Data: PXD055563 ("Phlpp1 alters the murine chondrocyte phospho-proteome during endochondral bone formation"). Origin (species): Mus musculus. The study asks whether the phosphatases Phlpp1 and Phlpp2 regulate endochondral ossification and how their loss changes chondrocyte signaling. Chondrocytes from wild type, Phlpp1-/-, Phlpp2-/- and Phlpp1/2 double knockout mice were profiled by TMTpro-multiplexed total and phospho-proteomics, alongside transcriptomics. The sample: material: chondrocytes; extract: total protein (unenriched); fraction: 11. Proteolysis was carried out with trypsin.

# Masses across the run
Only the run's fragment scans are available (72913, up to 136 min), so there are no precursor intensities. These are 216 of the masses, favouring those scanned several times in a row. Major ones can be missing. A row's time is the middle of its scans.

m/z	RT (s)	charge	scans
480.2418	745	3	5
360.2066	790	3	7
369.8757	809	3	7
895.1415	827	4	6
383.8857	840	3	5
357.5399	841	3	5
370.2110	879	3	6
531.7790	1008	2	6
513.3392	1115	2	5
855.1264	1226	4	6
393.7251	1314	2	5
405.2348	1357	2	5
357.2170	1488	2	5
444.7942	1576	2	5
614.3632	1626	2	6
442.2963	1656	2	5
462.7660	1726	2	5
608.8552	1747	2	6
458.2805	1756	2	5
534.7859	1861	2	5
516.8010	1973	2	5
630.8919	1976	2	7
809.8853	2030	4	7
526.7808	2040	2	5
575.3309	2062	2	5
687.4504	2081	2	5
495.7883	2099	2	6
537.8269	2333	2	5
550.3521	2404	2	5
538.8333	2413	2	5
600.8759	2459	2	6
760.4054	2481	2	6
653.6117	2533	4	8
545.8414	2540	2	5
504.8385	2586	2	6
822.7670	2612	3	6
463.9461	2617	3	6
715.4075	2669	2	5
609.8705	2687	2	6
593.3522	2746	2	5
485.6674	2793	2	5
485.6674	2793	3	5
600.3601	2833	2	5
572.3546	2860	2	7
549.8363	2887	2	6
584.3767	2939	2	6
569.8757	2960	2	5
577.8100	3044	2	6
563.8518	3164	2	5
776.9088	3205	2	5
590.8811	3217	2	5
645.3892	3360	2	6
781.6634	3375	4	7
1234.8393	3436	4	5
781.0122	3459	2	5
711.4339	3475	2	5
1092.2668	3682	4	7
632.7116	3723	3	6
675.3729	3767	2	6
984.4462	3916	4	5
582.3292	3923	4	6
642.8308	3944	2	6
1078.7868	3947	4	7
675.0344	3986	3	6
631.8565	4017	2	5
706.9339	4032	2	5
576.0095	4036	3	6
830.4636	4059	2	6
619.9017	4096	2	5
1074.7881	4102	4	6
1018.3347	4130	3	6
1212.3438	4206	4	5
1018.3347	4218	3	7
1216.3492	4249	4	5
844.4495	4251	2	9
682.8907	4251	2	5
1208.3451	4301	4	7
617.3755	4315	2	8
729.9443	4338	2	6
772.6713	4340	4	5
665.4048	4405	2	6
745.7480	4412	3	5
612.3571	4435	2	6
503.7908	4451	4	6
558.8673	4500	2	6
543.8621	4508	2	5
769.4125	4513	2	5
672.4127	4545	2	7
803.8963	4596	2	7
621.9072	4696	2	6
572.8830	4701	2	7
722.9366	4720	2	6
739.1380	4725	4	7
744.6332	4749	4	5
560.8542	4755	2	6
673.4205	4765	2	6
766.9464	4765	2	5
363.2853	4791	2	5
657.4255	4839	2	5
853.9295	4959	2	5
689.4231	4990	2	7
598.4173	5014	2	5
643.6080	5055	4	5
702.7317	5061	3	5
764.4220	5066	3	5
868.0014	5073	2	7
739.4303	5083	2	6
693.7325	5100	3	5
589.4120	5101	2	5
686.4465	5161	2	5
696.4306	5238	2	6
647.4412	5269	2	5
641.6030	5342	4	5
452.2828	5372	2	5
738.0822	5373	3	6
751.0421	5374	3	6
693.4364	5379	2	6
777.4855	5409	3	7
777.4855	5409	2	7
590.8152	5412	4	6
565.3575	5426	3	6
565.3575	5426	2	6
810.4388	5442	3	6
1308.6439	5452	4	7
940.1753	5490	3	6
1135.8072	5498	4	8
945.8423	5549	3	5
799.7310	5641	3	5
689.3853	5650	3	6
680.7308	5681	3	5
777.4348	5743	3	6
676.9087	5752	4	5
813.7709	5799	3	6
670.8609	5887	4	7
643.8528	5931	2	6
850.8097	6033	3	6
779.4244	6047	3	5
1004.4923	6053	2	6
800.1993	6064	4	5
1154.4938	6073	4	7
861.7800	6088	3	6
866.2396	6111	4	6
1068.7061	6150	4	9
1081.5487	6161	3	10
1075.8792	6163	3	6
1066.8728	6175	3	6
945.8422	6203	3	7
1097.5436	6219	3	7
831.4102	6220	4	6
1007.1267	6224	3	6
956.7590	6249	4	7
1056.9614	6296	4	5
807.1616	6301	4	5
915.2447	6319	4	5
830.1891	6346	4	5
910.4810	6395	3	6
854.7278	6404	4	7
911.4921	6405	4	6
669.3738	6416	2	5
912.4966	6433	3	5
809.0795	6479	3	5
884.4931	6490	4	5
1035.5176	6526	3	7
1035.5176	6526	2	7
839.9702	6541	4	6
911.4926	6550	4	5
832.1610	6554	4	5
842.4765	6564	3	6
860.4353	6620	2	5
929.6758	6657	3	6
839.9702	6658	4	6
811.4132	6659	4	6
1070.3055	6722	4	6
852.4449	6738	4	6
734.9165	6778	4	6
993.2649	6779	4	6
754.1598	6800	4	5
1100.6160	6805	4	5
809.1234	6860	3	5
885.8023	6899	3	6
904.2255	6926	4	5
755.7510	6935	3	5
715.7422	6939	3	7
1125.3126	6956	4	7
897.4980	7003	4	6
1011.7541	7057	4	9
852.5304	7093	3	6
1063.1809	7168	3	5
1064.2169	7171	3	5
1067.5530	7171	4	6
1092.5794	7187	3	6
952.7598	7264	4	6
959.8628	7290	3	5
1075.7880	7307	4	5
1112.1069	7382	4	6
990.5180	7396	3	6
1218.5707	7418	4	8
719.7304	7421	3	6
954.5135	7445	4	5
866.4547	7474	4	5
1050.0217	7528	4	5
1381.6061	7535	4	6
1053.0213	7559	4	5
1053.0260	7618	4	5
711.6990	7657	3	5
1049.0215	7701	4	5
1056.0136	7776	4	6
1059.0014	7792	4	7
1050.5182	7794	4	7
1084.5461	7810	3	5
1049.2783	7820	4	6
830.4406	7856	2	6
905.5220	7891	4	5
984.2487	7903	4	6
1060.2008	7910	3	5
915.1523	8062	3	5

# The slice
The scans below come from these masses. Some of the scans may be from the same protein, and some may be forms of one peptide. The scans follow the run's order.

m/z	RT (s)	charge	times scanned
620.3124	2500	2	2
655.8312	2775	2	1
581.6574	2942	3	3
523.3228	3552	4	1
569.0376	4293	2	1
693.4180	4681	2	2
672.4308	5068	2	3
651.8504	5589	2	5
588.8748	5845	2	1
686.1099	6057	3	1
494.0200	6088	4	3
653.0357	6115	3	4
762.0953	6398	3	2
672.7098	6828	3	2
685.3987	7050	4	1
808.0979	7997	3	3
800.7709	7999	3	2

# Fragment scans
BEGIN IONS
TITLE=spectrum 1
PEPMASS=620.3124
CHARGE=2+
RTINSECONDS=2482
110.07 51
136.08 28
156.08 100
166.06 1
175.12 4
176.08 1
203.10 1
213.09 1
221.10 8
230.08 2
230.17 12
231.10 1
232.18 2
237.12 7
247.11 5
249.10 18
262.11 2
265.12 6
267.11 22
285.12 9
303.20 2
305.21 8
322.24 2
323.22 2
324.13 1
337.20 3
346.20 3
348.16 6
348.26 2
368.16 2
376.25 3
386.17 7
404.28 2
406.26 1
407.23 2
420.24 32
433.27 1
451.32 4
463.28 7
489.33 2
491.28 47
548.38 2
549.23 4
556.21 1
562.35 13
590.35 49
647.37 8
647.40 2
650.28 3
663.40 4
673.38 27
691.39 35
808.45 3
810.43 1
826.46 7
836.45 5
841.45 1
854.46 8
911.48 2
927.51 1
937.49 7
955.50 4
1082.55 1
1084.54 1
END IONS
Proposed peptides:
1) (tmtpro)-DAVTYTEH	0.99
Assigned peaks: y1 = 156.08 | imm(H) = 110.07 | b3 = 590.35 | b2 = 491.28 | b4 = 691.39 | b1 = 420.24 | imm(Y) = 136.08 | b4-H2O = 673.38 | y2-H2O = 267.11 | a3 = 562.35 | y2 = 285.12 | b5 = 854.46 | intact tag = 305.21 | y3 = 386.17 | b6-H2O = 937.49 | a2 = 463.28 | a5 = 826.46 | internal-TY-CO = 237.12 | internal-TY = 265.12 | b5-H2O = 836.45 | internal-TY-H2O = 247.11 | a4 = 663.40 | y4 = 549.23 | b6 = 955.50 | y5 = 650.28 | y3-H2O = 368.16 | b7 = 1084.54 | internal-TE = 231.10 | internal-TE-CO = 203.10 | a6 = 927.51 | internal-TE-H2O = 213.09

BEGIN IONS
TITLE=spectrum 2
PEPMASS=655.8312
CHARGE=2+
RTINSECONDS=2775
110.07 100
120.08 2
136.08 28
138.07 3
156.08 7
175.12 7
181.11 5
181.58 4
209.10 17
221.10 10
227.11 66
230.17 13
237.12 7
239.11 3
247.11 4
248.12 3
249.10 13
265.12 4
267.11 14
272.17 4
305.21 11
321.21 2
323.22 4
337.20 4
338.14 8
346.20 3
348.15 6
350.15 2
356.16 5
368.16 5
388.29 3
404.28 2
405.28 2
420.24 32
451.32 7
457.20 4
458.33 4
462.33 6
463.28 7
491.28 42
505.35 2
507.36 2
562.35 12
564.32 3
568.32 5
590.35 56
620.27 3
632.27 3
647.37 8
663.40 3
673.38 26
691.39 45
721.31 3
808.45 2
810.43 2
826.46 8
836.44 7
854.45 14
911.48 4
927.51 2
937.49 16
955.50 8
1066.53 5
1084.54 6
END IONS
Relative to scan 1, the neutral mass is about 71.04 Da heavier. Recurring here: scan 1's b1, b2, b3, b4, b5, b6 and b7. Shifted by that mass: scan 1's y1 to 227.11 (y2 here), y2 to 356.16 (y3 here), y3 to 457.20 (y4 here), y4 to 620.27 (y5 here), y5 to 721.31 (y6 here).
Proposed peptides:
1) (tmtpro)-DAVTYTEHA	0.99
Assigned peaks: imm(H) = 110.07 | y2 = 227.11 | b3 = 590.35 | b4 = 691.39 | b2 = 491.28 | b1 = 420.24 | imm(Y) = 136.08 | b4-H2O = 673.38 | y2-H2O = 209.10 | b6-H2O = 937.49 | internal-EH = 267.11 | b5 = 854.45 | internal-EH-H2O = 249.10 | a3 = 562.35 | intact tag = 305.21 | a5 = 826.46 | y3-H2O = 338.14 | b6 = 955.50 | internal-TY-CO = 237.12 | a2 = 463.28 | b5-H2O = 836.44 | b7 = 1084.54 | y3 = 356.16 | internal-TEH = 368.16 | b7-H2O = 1066.53 | y4 = 457.20 | internal-TY = 265.12 | internal-TY-H2O = 247.11 | y6 = 721.31 | a4 = 663.40 | internal-EH-CO = 239.11 | y5 = 620.27 | a6 = 927.51 | internal-TEH-H2O = 350.15

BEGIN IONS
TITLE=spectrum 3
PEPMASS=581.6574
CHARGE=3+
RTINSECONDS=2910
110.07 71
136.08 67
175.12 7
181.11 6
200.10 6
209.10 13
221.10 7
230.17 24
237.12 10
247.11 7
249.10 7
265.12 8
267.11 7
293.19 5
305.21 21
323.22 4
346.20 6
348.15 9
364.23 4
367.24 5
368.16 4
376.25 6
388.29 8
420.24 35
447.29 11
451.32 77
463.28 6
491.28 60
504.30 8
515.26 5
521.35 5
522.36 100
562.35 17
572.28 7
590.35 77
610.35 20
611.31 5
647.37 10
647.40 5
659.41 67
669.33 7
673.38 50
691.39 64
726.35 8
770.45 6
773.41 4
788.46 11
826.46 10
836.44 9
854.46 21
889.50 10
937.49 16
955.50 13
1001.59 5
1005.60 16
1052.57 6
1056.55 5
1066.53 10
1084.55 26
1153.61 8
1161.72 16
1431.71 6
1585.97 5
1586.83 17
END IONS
Against scan 2, the neutral mass is about 432.30 Da heavier. Recurring here: scan 2's b1, b2, b3, b4, b5, b6 and b7. Shifted by that mass: scan 2's y2 to 659.41 (y3 here), y3 to 788.46 (y4 here), y4 to 889.50 (y5 here), y5 to 1052.57 (y6 here), y6 to 1153.61 (y7 here).
Proposed peptides:
1) (tmtpro)-DAVTYTEHAK(tmtpro)	0.99
Assigned peaks: y2 = 522.36 | y1 = 451.32 | b3 = 590.35 | imm(H) = 110.07 | y3 = 659.41 | imm(Y) = 136.08 | b4 = 691.39 | b2 = 491.28 | b4-H2O = 673.38 | b1 = 420.24 | b7 = 1084.55 | intact tag = 305.21 | b5 = 854.46 | a3 = 562.35 | b6-H2O = 937.49 | internal-HA = 209.10 | b6 = 955.50 | y4 = 788.46 | a5 = 826.46 | y5 = 889.50 | b7-H2O = 1066.53 | internal-TY-CO = 237.12 | b5-H2O = 836.44 | internal-TY = 265.12 | y7 = 1153.61 | internal-EH = 267.11 | internal-EH-H2O = 249.10 | internal-TY-H2O = 247.11 | y4-H2O = 770.45 | a2 = 463.28 | internal-HA-CO = 181.11 | y6 = 1052.57 | b8++ = 611.31 | a7 = 1056.55 | internal-TEH = 368.16

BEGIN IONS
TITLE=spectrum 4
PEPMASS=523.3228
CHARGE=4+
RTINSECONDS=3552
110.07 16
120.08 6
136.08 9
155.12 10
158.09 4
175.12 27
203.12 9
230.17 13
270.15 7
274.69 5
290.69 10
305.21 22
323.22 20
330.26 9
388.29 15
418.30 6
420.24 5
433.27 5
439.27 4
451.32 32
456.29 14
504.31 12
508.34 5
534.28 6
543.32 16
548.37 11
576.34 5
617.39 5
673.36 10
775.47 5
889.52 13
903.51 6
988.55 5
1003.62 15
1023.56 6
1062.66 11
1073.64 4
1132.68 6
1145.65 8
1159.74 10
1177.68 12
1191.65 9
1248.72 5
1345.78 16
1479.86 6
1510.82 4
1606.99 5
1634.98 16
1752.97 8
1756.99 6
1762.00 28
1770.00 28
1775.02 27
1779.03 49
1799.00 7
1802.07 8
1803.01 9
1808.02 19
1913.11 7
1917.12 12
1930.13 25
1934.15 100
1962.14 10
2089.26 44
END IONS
Proposed peptides:
1) (tmtpro)-RDNIQGITK(tmtpro)PAIR	0.85
Assigned peaks: y1 = 175.12 | intact tag = 305.21 | b9 = 1634.98 | y4 = 456.29 | b3-NH3 = 673.36 | y8 = 1159.74 | b6 = 988.55 | b2 = 576.34 | a9 = 1606.99 | y1-NH3 = 158.09 | y4-NH3 = 439.27

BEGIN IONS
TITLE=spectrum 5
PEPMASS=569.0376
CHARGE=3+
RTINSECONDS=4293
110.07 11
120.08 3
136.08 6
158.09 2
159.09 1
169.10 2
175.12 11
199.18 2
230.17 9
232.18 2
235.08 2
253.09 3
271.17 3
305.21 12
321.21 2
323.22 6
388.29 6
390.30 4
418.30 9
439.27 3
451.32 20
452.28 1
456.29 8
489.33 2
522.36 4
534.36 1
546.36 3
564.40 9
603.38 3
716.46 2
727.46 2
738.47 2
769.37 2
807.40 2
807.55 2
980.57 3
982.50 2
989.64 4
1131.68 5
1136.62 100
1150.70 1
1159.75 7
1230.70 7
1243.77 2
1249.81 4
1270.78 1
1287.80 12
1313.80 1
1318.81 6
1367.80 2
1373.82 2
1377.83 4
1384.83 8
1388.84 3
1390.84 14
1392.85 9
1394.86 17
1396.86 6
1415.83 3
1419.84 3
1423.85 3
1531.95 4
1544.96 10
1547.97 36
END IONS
Compared with scan 4, this peptide measures about 385.17 Da lighter. The peaks in common include scan 4's y1, y4 and y8. Shifted by that mass: scan 4's b6 to 603.38 (b3 here), b9 to 1249.81 (b6 here).
Proposed peptides:
1) (tmtpro)-IQGITK(tmtpro)PAIR	0.99
Assigned peaks: y9 = 1287.80 | intact tag = 305.21 | y1 = 175.12 | b1 = 418.30 | y4 = 456.29 | y8 = 1159.75 | y6 = 989.64 | a1 = 390.30 | b6 = 1249.81 | b3 = 603.38 | b2 = 546.36 | y2-NH3 = 271.17 | y4-NH3 = 439.27 | y1-NH3 = 158.09 | b4 = 716.46 | y9-NH3 = 1270.78

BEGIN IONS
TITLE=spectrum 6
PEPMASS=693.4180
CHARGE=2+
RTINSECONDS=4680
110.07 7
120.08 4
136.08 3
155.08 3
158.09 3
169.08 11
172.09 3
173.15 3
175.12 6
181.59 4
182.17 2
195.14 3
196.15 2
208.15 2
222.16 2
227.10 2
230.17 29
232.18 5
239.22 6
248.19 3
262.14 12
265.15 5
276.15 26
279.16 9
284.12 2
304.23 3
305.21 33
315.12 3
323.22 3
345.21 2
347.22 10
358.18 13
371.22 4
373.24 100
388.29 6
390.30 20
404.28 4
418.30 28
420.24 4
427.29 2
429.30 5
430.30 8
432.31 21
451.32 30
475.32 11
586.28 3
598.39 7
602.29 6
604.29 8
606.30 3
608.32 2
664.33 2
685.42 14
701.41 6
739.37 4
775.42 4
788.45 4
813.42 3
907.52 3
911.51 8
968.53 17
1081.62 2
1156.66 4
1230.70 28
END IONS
Proposed peptides:
1) (tmtpro)-LGPESFK(tmtpro)	0.99
Assigned peaks: intact tag = 305.21 | y1 = 451.32 | b1 = 418.30 | a1 = 390.30 | y6 = 968.53 | y3 = 685.42 | b2 = 475.32 | y5 = 911.51 | y2 = 598.39 | b4 = 701.41 | imm(F) = 120.08 | b5 = 788.45 | internal-GPE = 284.12

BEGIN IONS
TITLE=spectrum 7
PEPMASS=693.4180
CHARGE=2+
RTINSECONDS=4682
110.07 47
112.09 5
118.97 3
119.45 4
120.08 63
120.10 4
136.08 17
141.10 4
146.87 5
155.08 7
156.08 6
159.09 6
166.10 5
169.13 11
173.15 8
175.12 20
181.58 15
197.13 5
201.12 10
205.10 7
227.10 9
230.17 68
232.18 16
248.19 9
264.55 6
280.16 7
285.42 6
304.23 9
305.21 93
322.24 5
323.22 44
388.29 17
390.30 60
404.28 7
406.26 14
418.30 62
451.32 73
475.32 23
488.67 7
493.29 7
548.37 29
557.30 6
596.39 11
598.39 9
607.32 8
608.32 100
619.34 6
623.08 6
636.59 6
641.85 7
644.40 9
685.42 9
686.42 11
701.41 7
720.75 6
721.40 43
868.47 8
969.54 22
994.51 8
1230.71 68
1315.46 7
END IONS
The same precursor as scan 6 and at about the same time. Shared peaks include scan 6's b1, b2, b4, y1, y2 and y3.
Proposed peptides:
1) (tmtpro)-LGPESFK(tmtpro)	0.90
Assigned peaks: intact tag = 305.21 | y1 = 451.32 | imm(F) = 120.08 | b1 = 418.30 | a1 = 390.30 | b2 = 475.32 | y2 = 598.39 | y3 = 685.42 | b4 = 701.41

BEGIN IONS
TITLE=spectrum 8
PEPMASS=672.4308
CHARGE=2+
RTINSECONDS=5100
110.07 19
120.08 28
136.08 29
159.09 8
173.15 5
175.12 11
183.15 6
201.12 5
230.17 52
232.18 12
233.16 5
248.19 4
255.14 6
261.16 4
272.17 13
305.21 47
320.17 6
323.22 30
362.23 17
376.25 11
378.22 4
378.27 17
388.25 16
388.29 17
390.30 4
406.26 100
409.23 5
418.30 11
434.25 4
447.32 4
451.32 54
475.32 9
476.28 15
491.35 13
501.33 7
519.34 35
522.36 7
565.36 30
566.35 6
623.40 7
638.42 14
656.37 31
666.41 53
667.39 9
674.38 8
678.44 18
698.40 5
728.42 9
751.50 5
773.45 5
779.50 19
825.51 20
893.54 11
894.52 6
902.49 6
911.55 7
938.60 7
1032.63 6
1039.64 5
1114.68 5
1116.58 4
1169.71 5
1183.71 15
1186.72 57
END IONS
Proposed peptides:
1) (tmtpro)-TIFGGIK(tmtpro)	0.40
2) (tmtpro)-TLFGGLK(tmtpro)	0.40
Leucine and isoleucine cannot be told apart here.
Assigned peaks (best match): b1 = 406.26 | y1 = 451.32 | b3 = 666.41 | intact tag = 305.21 | b2 = 519.34 | imm(F) = 120.08 | y5 = 825.51 | y4 = 678.44 | a1 = 378.27 | a3 = 638.42 | a2 = 491.35 | b6 = 893.54 | y6 = 938.60 | b2-H2O = 501.33

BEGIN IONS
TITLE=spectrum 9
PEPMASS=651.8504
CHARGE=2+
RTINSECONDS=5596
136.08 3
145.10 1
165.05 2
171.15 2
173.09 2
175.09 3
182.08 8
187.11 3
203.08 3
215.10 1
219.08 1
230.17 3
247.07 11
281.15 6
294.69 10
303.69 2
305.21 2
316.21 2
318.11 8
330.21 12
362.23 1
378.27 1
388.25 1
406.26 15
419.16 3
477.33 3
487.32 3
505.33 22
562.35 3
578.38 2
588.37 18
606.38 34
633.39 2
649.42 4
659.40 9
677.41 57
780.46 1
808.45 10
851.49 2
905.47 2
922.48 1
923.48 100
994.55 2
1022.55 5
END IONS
Proposed peptides:
1) (tmtpro)-TVTAMDVVY	0.99
Assigned peaks: b6 = 923.48 | b4 = 677.41 | b3 = 606.38 | b2 = 505.33 | b3-H2O = 588.37 | b1 = 406.26 | internal-MD = 247.07 | b5 = 808.45 | b4-H2O = 659.40 | y1 = 182.08 | internal-AMD = 318.11 | y2 = 281.15 | b7 = 1022.55 | a4 = 649.42 | internal-DV-CO = 187.11 | internal-AM = 203.08 | internal-TAMD = 419.16 | b2-H2O = 487.32 | internal-AM-CO = 175.09 | a2 = 477.33 | imm(Y) = 136.08 | a7 = 994.55 | intact tag = 305.21 | b6-H2O = 905.47 | internal-TA = 173.09 | a3 = 578.38 | internal-DV = 215.10 | a5 = 780.46 | internal-MD-CO = 219.08 | a1 = 378.27 | internal-TA-CO = 145.10

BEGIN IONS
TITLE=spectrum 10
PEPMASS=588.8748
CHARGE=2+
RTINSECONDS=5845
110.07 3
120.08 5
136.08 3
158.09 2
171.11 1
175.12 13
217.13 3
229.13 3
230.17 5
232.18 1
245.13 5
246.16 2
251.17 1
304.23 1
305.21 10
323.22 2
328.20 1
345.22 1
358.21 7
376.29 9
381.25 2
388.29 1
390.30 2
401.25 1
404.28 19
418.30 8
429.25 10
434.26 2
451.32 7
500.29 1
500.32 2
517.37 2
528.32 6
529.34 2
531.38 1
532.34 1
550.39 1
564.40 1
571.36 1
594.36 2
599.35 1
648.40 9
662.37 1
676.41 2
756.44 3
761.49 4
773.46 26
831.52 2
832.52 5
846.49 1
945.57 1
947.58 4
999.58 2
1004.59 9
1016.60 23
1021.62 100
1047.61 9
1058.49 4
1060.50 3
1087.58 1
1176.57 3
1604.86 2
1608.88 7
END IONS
Proposed peptides:
1) (tmtpro)-VPFLAVAR	0.99
Assigned peaks: y7 = 773.46 | b1 = 404.28 | y1 = 175.12 | internal-PFLA = 429.25 | intact tag = 305.21 | b3 = 648.40 | a1 = 376.29 | internal-PFL = 358.21 | internal-PFLAV = 528.32 | b5 = 832.52 | imm(F) = 120.08 | b4 = 761.49 | y2-NH3 = 229.13 | y7-NH3 = 756.44 | y1-NH3 = 158.09 | y2 = 246.16 | y6 = 676.41 | y5 = 529.34 | internal-PFLAVA = 599.35 | y3-NH3 = 328.20 | y3 = 345.22

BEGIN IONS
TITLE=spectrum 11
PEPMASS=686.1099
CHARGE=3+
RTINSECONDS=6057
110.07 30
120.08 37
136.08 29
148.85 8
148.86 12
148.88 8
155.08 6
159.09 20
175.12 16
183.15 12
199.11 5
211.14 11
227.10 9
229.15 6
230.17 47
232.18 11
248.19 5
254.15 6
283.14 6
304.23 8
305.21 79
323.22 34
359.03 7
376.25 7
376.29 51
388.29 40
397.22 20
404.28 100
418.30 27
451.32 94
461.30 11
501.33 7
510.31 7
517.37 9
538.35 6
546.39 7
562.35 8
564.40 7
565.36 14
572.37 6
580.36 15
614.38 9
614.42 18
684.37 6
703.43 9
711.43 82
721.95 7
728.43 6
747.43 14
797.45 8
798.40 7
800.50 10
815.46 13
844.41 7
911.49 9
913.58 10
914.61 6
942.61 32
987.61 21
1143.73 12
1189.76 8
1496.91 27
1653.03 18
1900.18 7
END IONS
Proposed peptides:
1) (tmtpro)-VPLWIK(tmtpro)PYK(tmtpro)	0.99
Assigned peaks: b1 = 404.28 | y1 = 451.32 | y3 = 711.43 | intact tag = 305.21 | a1 = 376.29 | internal-PLWIK(tmtpro) = 942.61 | imm(Y) = 136.08 | imm(W) = 159.09 | internal-PLW = 397.22 | y8 = 1653.03 | b3 = 614.42 | y4 = 1143.73 | b5 = 913.58 | b4 = 800.50 | y2 = 614.38 | b2 = 501.33 | internal-PLWI = 510.31 | y6++ = 721.95 | y4++ = 572.37

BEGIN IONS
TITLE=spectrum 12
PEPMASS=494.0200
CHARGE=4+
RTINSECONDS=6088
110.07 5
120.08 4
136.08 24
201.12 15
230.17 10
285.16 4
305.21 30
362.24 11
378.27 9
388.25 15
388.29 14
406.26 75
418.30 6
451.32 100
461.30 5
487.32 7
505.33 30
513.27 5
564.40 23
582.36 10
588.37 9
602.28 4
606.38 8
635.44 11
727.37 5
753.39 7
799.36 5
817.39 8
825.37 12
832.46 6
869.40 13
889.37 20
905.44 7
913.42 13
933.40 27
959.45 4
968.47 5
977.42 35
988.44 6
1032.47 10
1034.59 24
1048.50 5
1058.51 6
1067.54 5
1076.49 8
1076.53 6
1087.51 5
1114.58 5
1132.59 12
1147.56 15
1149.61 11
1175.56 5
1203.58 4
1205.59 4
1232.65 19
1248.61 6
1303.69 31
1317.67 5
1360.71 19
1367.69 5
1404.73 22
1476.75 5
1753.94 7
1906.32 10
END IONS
Against scan 9, the neutral mass is about 670.36 Da heavier. Recurring here: that scan's b1, b2 and b3.
Proposed peptides:
1) (tmtpro)-TVTAM(ox)DVVYALK(tmtpro) with a calcium ion in place of two protons (+37.947 Da) (unlocalised)	0.90
Assigned peaks: y1 = 451.32 | b1 = 406.26 | b6 = 977.42 | y9-CH4SO = 1303.69 | b2 = 505.33 | intact tag = 305.21 | imm(Y) = 136.08 | y2 = 564.40 | y10-CH4SO = 1404.73 | y8-CH4SO = 1232.65 | a8 = 1147.56 | internal-VT = 201.12 | b6-CH4SO = 913.42 | y7-NH3 = 1132.59 | y3 = 635.44 | y7 = 1149.61 | a1 = 378.27 | b3-H2O = 588.37 | b7 = 1076.49 | b3 = 606.38 | b2-H2O = 487.32 | y9 = 1367.69 | b8 = 1175.56 | a7 = 1048.50

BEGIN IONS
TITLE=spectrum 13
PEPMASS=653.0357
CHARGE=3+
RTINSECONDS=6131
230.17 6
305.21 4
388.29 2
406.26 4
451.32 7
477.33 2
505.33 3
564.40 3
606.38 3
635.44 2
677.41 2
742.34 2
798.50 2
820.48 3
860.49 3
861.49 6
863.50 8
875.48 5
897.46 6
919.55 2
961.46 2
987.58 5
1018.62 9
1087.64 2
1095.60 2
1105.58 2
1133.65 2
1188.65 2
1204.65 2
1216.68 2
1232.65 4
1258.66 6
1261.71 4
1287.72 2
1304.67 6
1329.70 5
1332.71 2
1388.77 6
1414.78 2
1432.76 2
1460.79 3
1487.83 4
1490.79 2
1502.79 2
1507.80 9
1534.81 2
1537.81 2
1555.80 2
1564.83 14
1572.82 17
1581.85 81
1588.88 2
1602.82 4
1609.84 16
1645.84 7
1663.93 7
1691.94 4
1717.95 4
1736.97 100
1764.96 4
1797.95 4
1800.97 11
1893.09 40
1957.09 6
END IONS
Proposed peptides:
1) (tmtpro)-TVTAM(ox)DVVYALK(tmtpro) + a sodium ion in place of a proton (+21.982 Da) (site open)	0.40
Assigned peaks: y1 = 451.32 | p = 1957.09 | b9-CH4SO = 1258.66 | y10-CH4SO = 1388.77 | b6-CH4SO = 897.46 | b10-CH4SO = 1329.70 | b1 = 406.26 | y11-CH4SO = 1487.83 | intact tag = 305.21 | b2 = 505.33 | y2 = 564.40 | b3 = 606.38 | y7 = 1133.65 | y8-CH4SO = 1216.68 | y11-NH3 = 1534.81 | y3 = 635.44 | b8-CH4SO = 1095.60 | y9-CH4SO = 1287.72 | b4 = 677.41 | b6 = 961.46 | y4 = 798.50 | a2 = 477.33

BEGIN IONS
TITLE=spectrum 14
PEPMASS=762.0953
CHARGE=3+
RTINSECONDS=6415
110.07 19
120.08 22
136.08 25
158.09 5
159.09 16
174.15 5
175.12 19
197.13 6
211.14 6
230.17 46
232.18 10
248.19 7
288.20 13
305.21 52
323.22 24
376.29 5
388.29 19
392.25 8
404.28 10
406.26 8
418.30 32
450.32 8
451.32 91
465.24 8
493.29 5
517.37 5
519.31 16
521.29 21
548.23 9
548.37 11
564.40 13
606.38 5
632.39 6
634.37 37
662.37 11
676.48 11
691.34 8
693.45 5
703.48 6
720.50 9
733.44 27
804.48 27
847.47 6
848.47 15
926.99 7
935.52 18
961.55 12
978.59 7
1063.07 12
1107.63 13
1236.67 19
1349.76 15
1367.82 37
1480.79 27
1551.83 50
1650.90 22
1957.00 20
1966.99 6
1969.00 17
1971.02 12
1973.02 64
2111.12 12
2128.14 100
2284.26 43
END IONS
Proposed peptides:
1) (tmtpro)-SELVAMLEEEELRK(tmtpro)	0.98
Assigned peaks: y1 = 451.32 | intact tag = 305.21 | y10 = 1551.83 | p = 2284.26 | b3 = 634.37 | y9 = 1480.79 | b4 = 733.44 | b5 = 804.48 | y11 = 1650.90 | b2 = 521.29 | y7 = 1236.67 | b6 = 935.52 | y8 = 1349.76 | y6 = 1107.63 | y3 = 720.50 | b1 = 392.25 | y5 = 978.59 | y3-NH3 = 703.48 | a2 = 493.29 | a3 = 606.38

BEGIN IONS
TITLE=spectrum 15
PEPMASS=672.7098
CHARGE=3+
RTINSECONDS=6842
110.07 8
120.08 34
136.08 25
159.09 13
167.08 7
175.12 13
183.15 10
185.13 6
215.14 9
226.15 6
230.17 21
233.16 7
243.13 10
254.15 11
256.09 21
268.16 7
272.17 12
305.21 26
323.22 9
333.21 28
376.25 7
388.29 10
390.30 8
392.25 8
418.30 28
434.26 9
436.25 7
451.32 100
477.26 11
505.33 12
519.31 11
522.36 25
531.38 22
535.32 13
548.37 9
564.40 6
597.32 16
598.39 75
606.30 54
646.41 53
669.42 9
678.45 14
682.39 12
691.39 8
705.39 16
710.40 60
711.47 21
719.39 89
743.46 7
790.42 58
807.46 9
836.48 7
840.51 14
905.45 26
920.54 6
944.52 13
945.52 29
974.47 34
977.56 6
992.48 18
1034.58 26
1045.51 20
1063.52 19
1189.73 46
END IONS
Proposed peptides:
1) (tmtpro)-GDELADSALEIFK(tmtpro)	0.99
Assigned peaks: y1 = 451.32 | b4 = 719.39 | y2 = 598.39 | b5 = 790.42 | b3 = 606.30 | imm(F) = 120.08 | b7-H2O = 974.47 | b6 = 905.45 | intact tag = 305.21 | y3 = 711.47 | b8-H2O = 1045.51 | b8 = 1063.52 | b7 = 992.48 | y4 = 840.51 | b2 = 477.26 | internal-EL = 243.13 | internal-EL-CO = 215.14 | a4 = 691.39 | internal-LA = 185.13

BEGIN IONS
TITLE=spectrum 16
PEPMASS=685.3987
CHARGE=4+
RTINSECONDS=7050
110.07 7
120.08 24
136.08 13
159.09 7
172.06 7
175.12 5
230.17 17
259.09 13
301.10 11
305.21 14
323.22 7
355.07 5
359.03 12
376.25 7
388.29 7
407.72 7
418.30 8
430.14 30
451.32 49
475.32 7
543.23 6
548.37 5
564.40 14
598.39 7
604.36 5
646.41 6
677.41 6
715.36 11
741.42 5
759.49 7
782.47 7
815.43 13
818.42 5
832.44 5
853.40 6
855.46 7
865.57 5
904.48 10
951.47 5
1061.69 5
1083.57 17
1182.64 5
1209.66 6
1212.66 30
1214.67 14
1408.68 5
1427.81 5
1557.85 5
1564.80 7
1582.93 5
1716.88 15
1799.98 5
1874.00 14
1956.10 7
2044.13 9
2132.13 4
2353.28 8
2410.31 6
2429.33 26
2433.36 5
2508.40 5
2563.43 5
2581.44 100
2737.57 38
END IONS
Proposed peptides: no peptide assigned

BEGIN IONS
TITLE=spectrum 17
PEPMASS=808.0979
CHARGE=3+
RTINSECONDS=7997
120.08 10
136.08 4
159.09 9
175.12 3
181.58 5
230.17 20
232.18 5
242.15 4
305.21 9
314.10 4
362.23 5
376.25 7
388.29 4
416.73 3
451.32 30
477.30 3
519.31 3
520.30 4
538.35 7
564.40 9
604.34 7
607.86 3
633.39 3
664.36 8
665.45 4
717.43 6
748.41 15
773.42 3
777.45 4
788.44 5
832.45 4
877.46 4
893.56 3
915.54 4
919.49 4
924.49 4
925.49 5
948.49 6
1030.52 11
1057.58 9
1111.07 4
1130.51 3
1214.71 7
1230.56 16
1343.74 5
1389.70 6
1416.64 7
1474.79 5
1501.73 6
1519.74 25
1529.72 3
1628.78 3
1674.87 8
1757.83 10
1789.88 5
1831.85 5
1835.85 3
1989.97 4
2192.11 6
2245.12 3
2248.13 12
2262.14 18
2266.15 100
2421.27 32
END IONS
Proposed peptides:
1) (tmtpro)-GTGLDEAMEWLVETLK(tmtpro) + a sodium ion in place of a proton (+21.982 Da) (site open)	0.90
Assigned peaks: y1 = 451.32 | b9 = 1230.56 | b5 = 748.41 | b13 = 1757.83 | intact tag = 305.21 | imm(W) = 159.09 | y2 = 564.40 | y11 = 1674.87 | b10 = 1416.64 | b7 = 948.49 | a11 = 1501.73 | y9 = 1474.79 | y8 = 1343.74 | b1 = 362.23 | b3 = 520.30 | b6 = 877.46 | y3 = 665.45 | b11 = 1529.72 | b4 = 633.39 | y10++ = 773.42 | b12 = 1628.78 | y5 = 893.56

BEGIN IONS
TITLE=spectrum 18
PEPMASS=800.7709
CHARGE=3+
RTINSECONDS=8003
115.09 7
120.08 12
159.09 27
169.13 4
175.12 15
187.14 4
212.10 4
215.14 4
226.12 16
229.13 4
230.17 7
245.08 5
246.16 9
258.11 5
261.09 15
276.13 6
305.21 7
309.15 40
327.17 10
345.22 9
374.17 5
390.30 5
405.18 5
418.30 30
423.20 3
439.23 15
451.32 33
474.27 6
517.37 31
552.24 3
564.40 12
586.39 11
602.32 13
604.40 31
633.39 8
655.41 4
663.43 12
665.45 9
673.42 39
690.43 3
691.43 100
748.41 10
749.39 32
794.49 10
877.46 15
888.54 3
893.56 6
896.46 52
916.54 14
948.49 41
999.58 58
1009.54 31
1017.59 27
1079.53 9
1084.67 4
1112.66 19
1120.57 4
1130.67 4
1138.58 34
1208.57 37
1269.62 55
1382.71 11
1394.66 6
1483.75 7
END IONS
Compared with scan 17, this peptide measures about 21.98 Da lighter. The peaks in common include that scan's b4, b5, b6, b7, y1, y2, y3 and y5. Moved by the same mass: scan 17's b9 to 1208.57, b10 to 1394.66.
Proposed peptides:
1) (tmtpro)-GTGLDEAMEWLVETLK(tmtpro)	0.99
Assigned peaks: b7 = 948.49 | b9 = 1208.57 | y1 = 451.32 | imm(W) = 159.09 | b6 = 877.46 | y2 = 564.40 | b5 = 748.41 | y4 = 794.49 | y3 = 665.45 | b8 = 1079.53 | b4 = 633.39 | intact tag = 305.21 | b10 = 1394.66 | y5 = 893.56
Probable co-eluting peptide: (tmtpro)-LVSSPQTIMELFFQEVAR [z=3] - y1 = 175.12 | y2 = 246.16 | y3 = 345.22 | y4 = 474.27 | b2 = 517.37 | y5 = 602.32 | b3 = 604.40 | b4 = 691.43 | y6 = 749.39 | y7 = 896.46 | b6 = 916.54 | y8 = 1009.54 | b7 = 1017.59 | b8 = 1130.67 | y9 = 1138.58 | y10 = 1269.62 | y11 = 1382.71 | y12 = 1483.75

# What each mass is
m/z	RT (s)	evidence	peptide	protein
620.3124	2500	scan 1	(tmtpro)-DAVTYTEH	H4c1
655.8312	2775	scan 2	(tmtpro)-DAVTYTEHA	H4c1
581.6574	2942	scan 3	(tmtpro)-DAVTYTEHAK(tmtpro)	H4c1
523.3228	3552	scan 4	(tmtpro)-RDNIQGITK(tmtpro)PAIR	H4c1
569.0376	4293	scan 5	(tmtpro)-IQGITK(tmtpro)PAIR	H4c1
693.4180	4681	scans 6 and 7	(tmtpro)-LGPESFK(tmtpro)	Man1a2
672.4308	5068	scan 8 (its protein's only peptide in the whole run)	(tmtpro)-TIFGGIK(tmtpro) (only a guess)	Liph (or a close relative), if the peptide is right (rests on one peptide)
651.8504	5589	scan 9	(tmtpro)-TVTAMDVVY	H4c1
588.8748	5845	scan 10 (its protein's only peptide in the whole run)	(tmtpro)-VPFLAVAR	Lig1 (rests on one peptide)
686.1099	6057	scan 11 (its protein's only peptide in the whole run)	(tmtpro)-VPLWIK(tmtpro)PYK(tmtpro)	Pi4kb (rests on one peptide)
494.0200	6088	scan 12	(tmtpro)-TVTAM(ox)DVVYALK(tmtpro), carrying a calcium ion in place of two protons (+37.947 Da) at an undetermined site	H4c1
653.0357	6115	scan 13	(tmtpro)-TVTAM(ox)DVVYALK(tmtpro), carrying a sodium ion in place of a proton (+21.982 Da) at an undetermined site (only a guess)	H4c1, if the peptide is right
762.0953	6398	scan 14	(tmtpro)-SELVAMLEEEELRK(tmtpro)	Arl1
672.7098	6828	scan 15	(tmtpro)-GDELADSALEIFK(tmtpro)	Tgfbi
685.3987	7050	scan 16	unassigned	-
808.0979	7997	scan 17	(tmtpro)-GTGLDEAMEWLVETLK(tmtpro) plus a sodium ion in place of a proton (+21.982 Da), site not determined	Arl1
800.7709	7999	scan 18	(tmtpro)-GTGLDEAMEWLVETLK(tmtpro)	Arl1

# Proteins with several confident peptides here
- Scans 1, 2, 3, 4, 5, 9 and 12: 7 peptides of Histone H4 (H4c1, P62806). These scans cover residues 24-36, 69-78 and 81-92 of its 103 residues. Scan 13 may belong here too.
- Scans 14, 17 and 18: 2 peptides of ADP-ribosylation factor-like protein 1 (Arl1, P61211). These scans cover residues 105-118 and 163-178 of its 181 residues.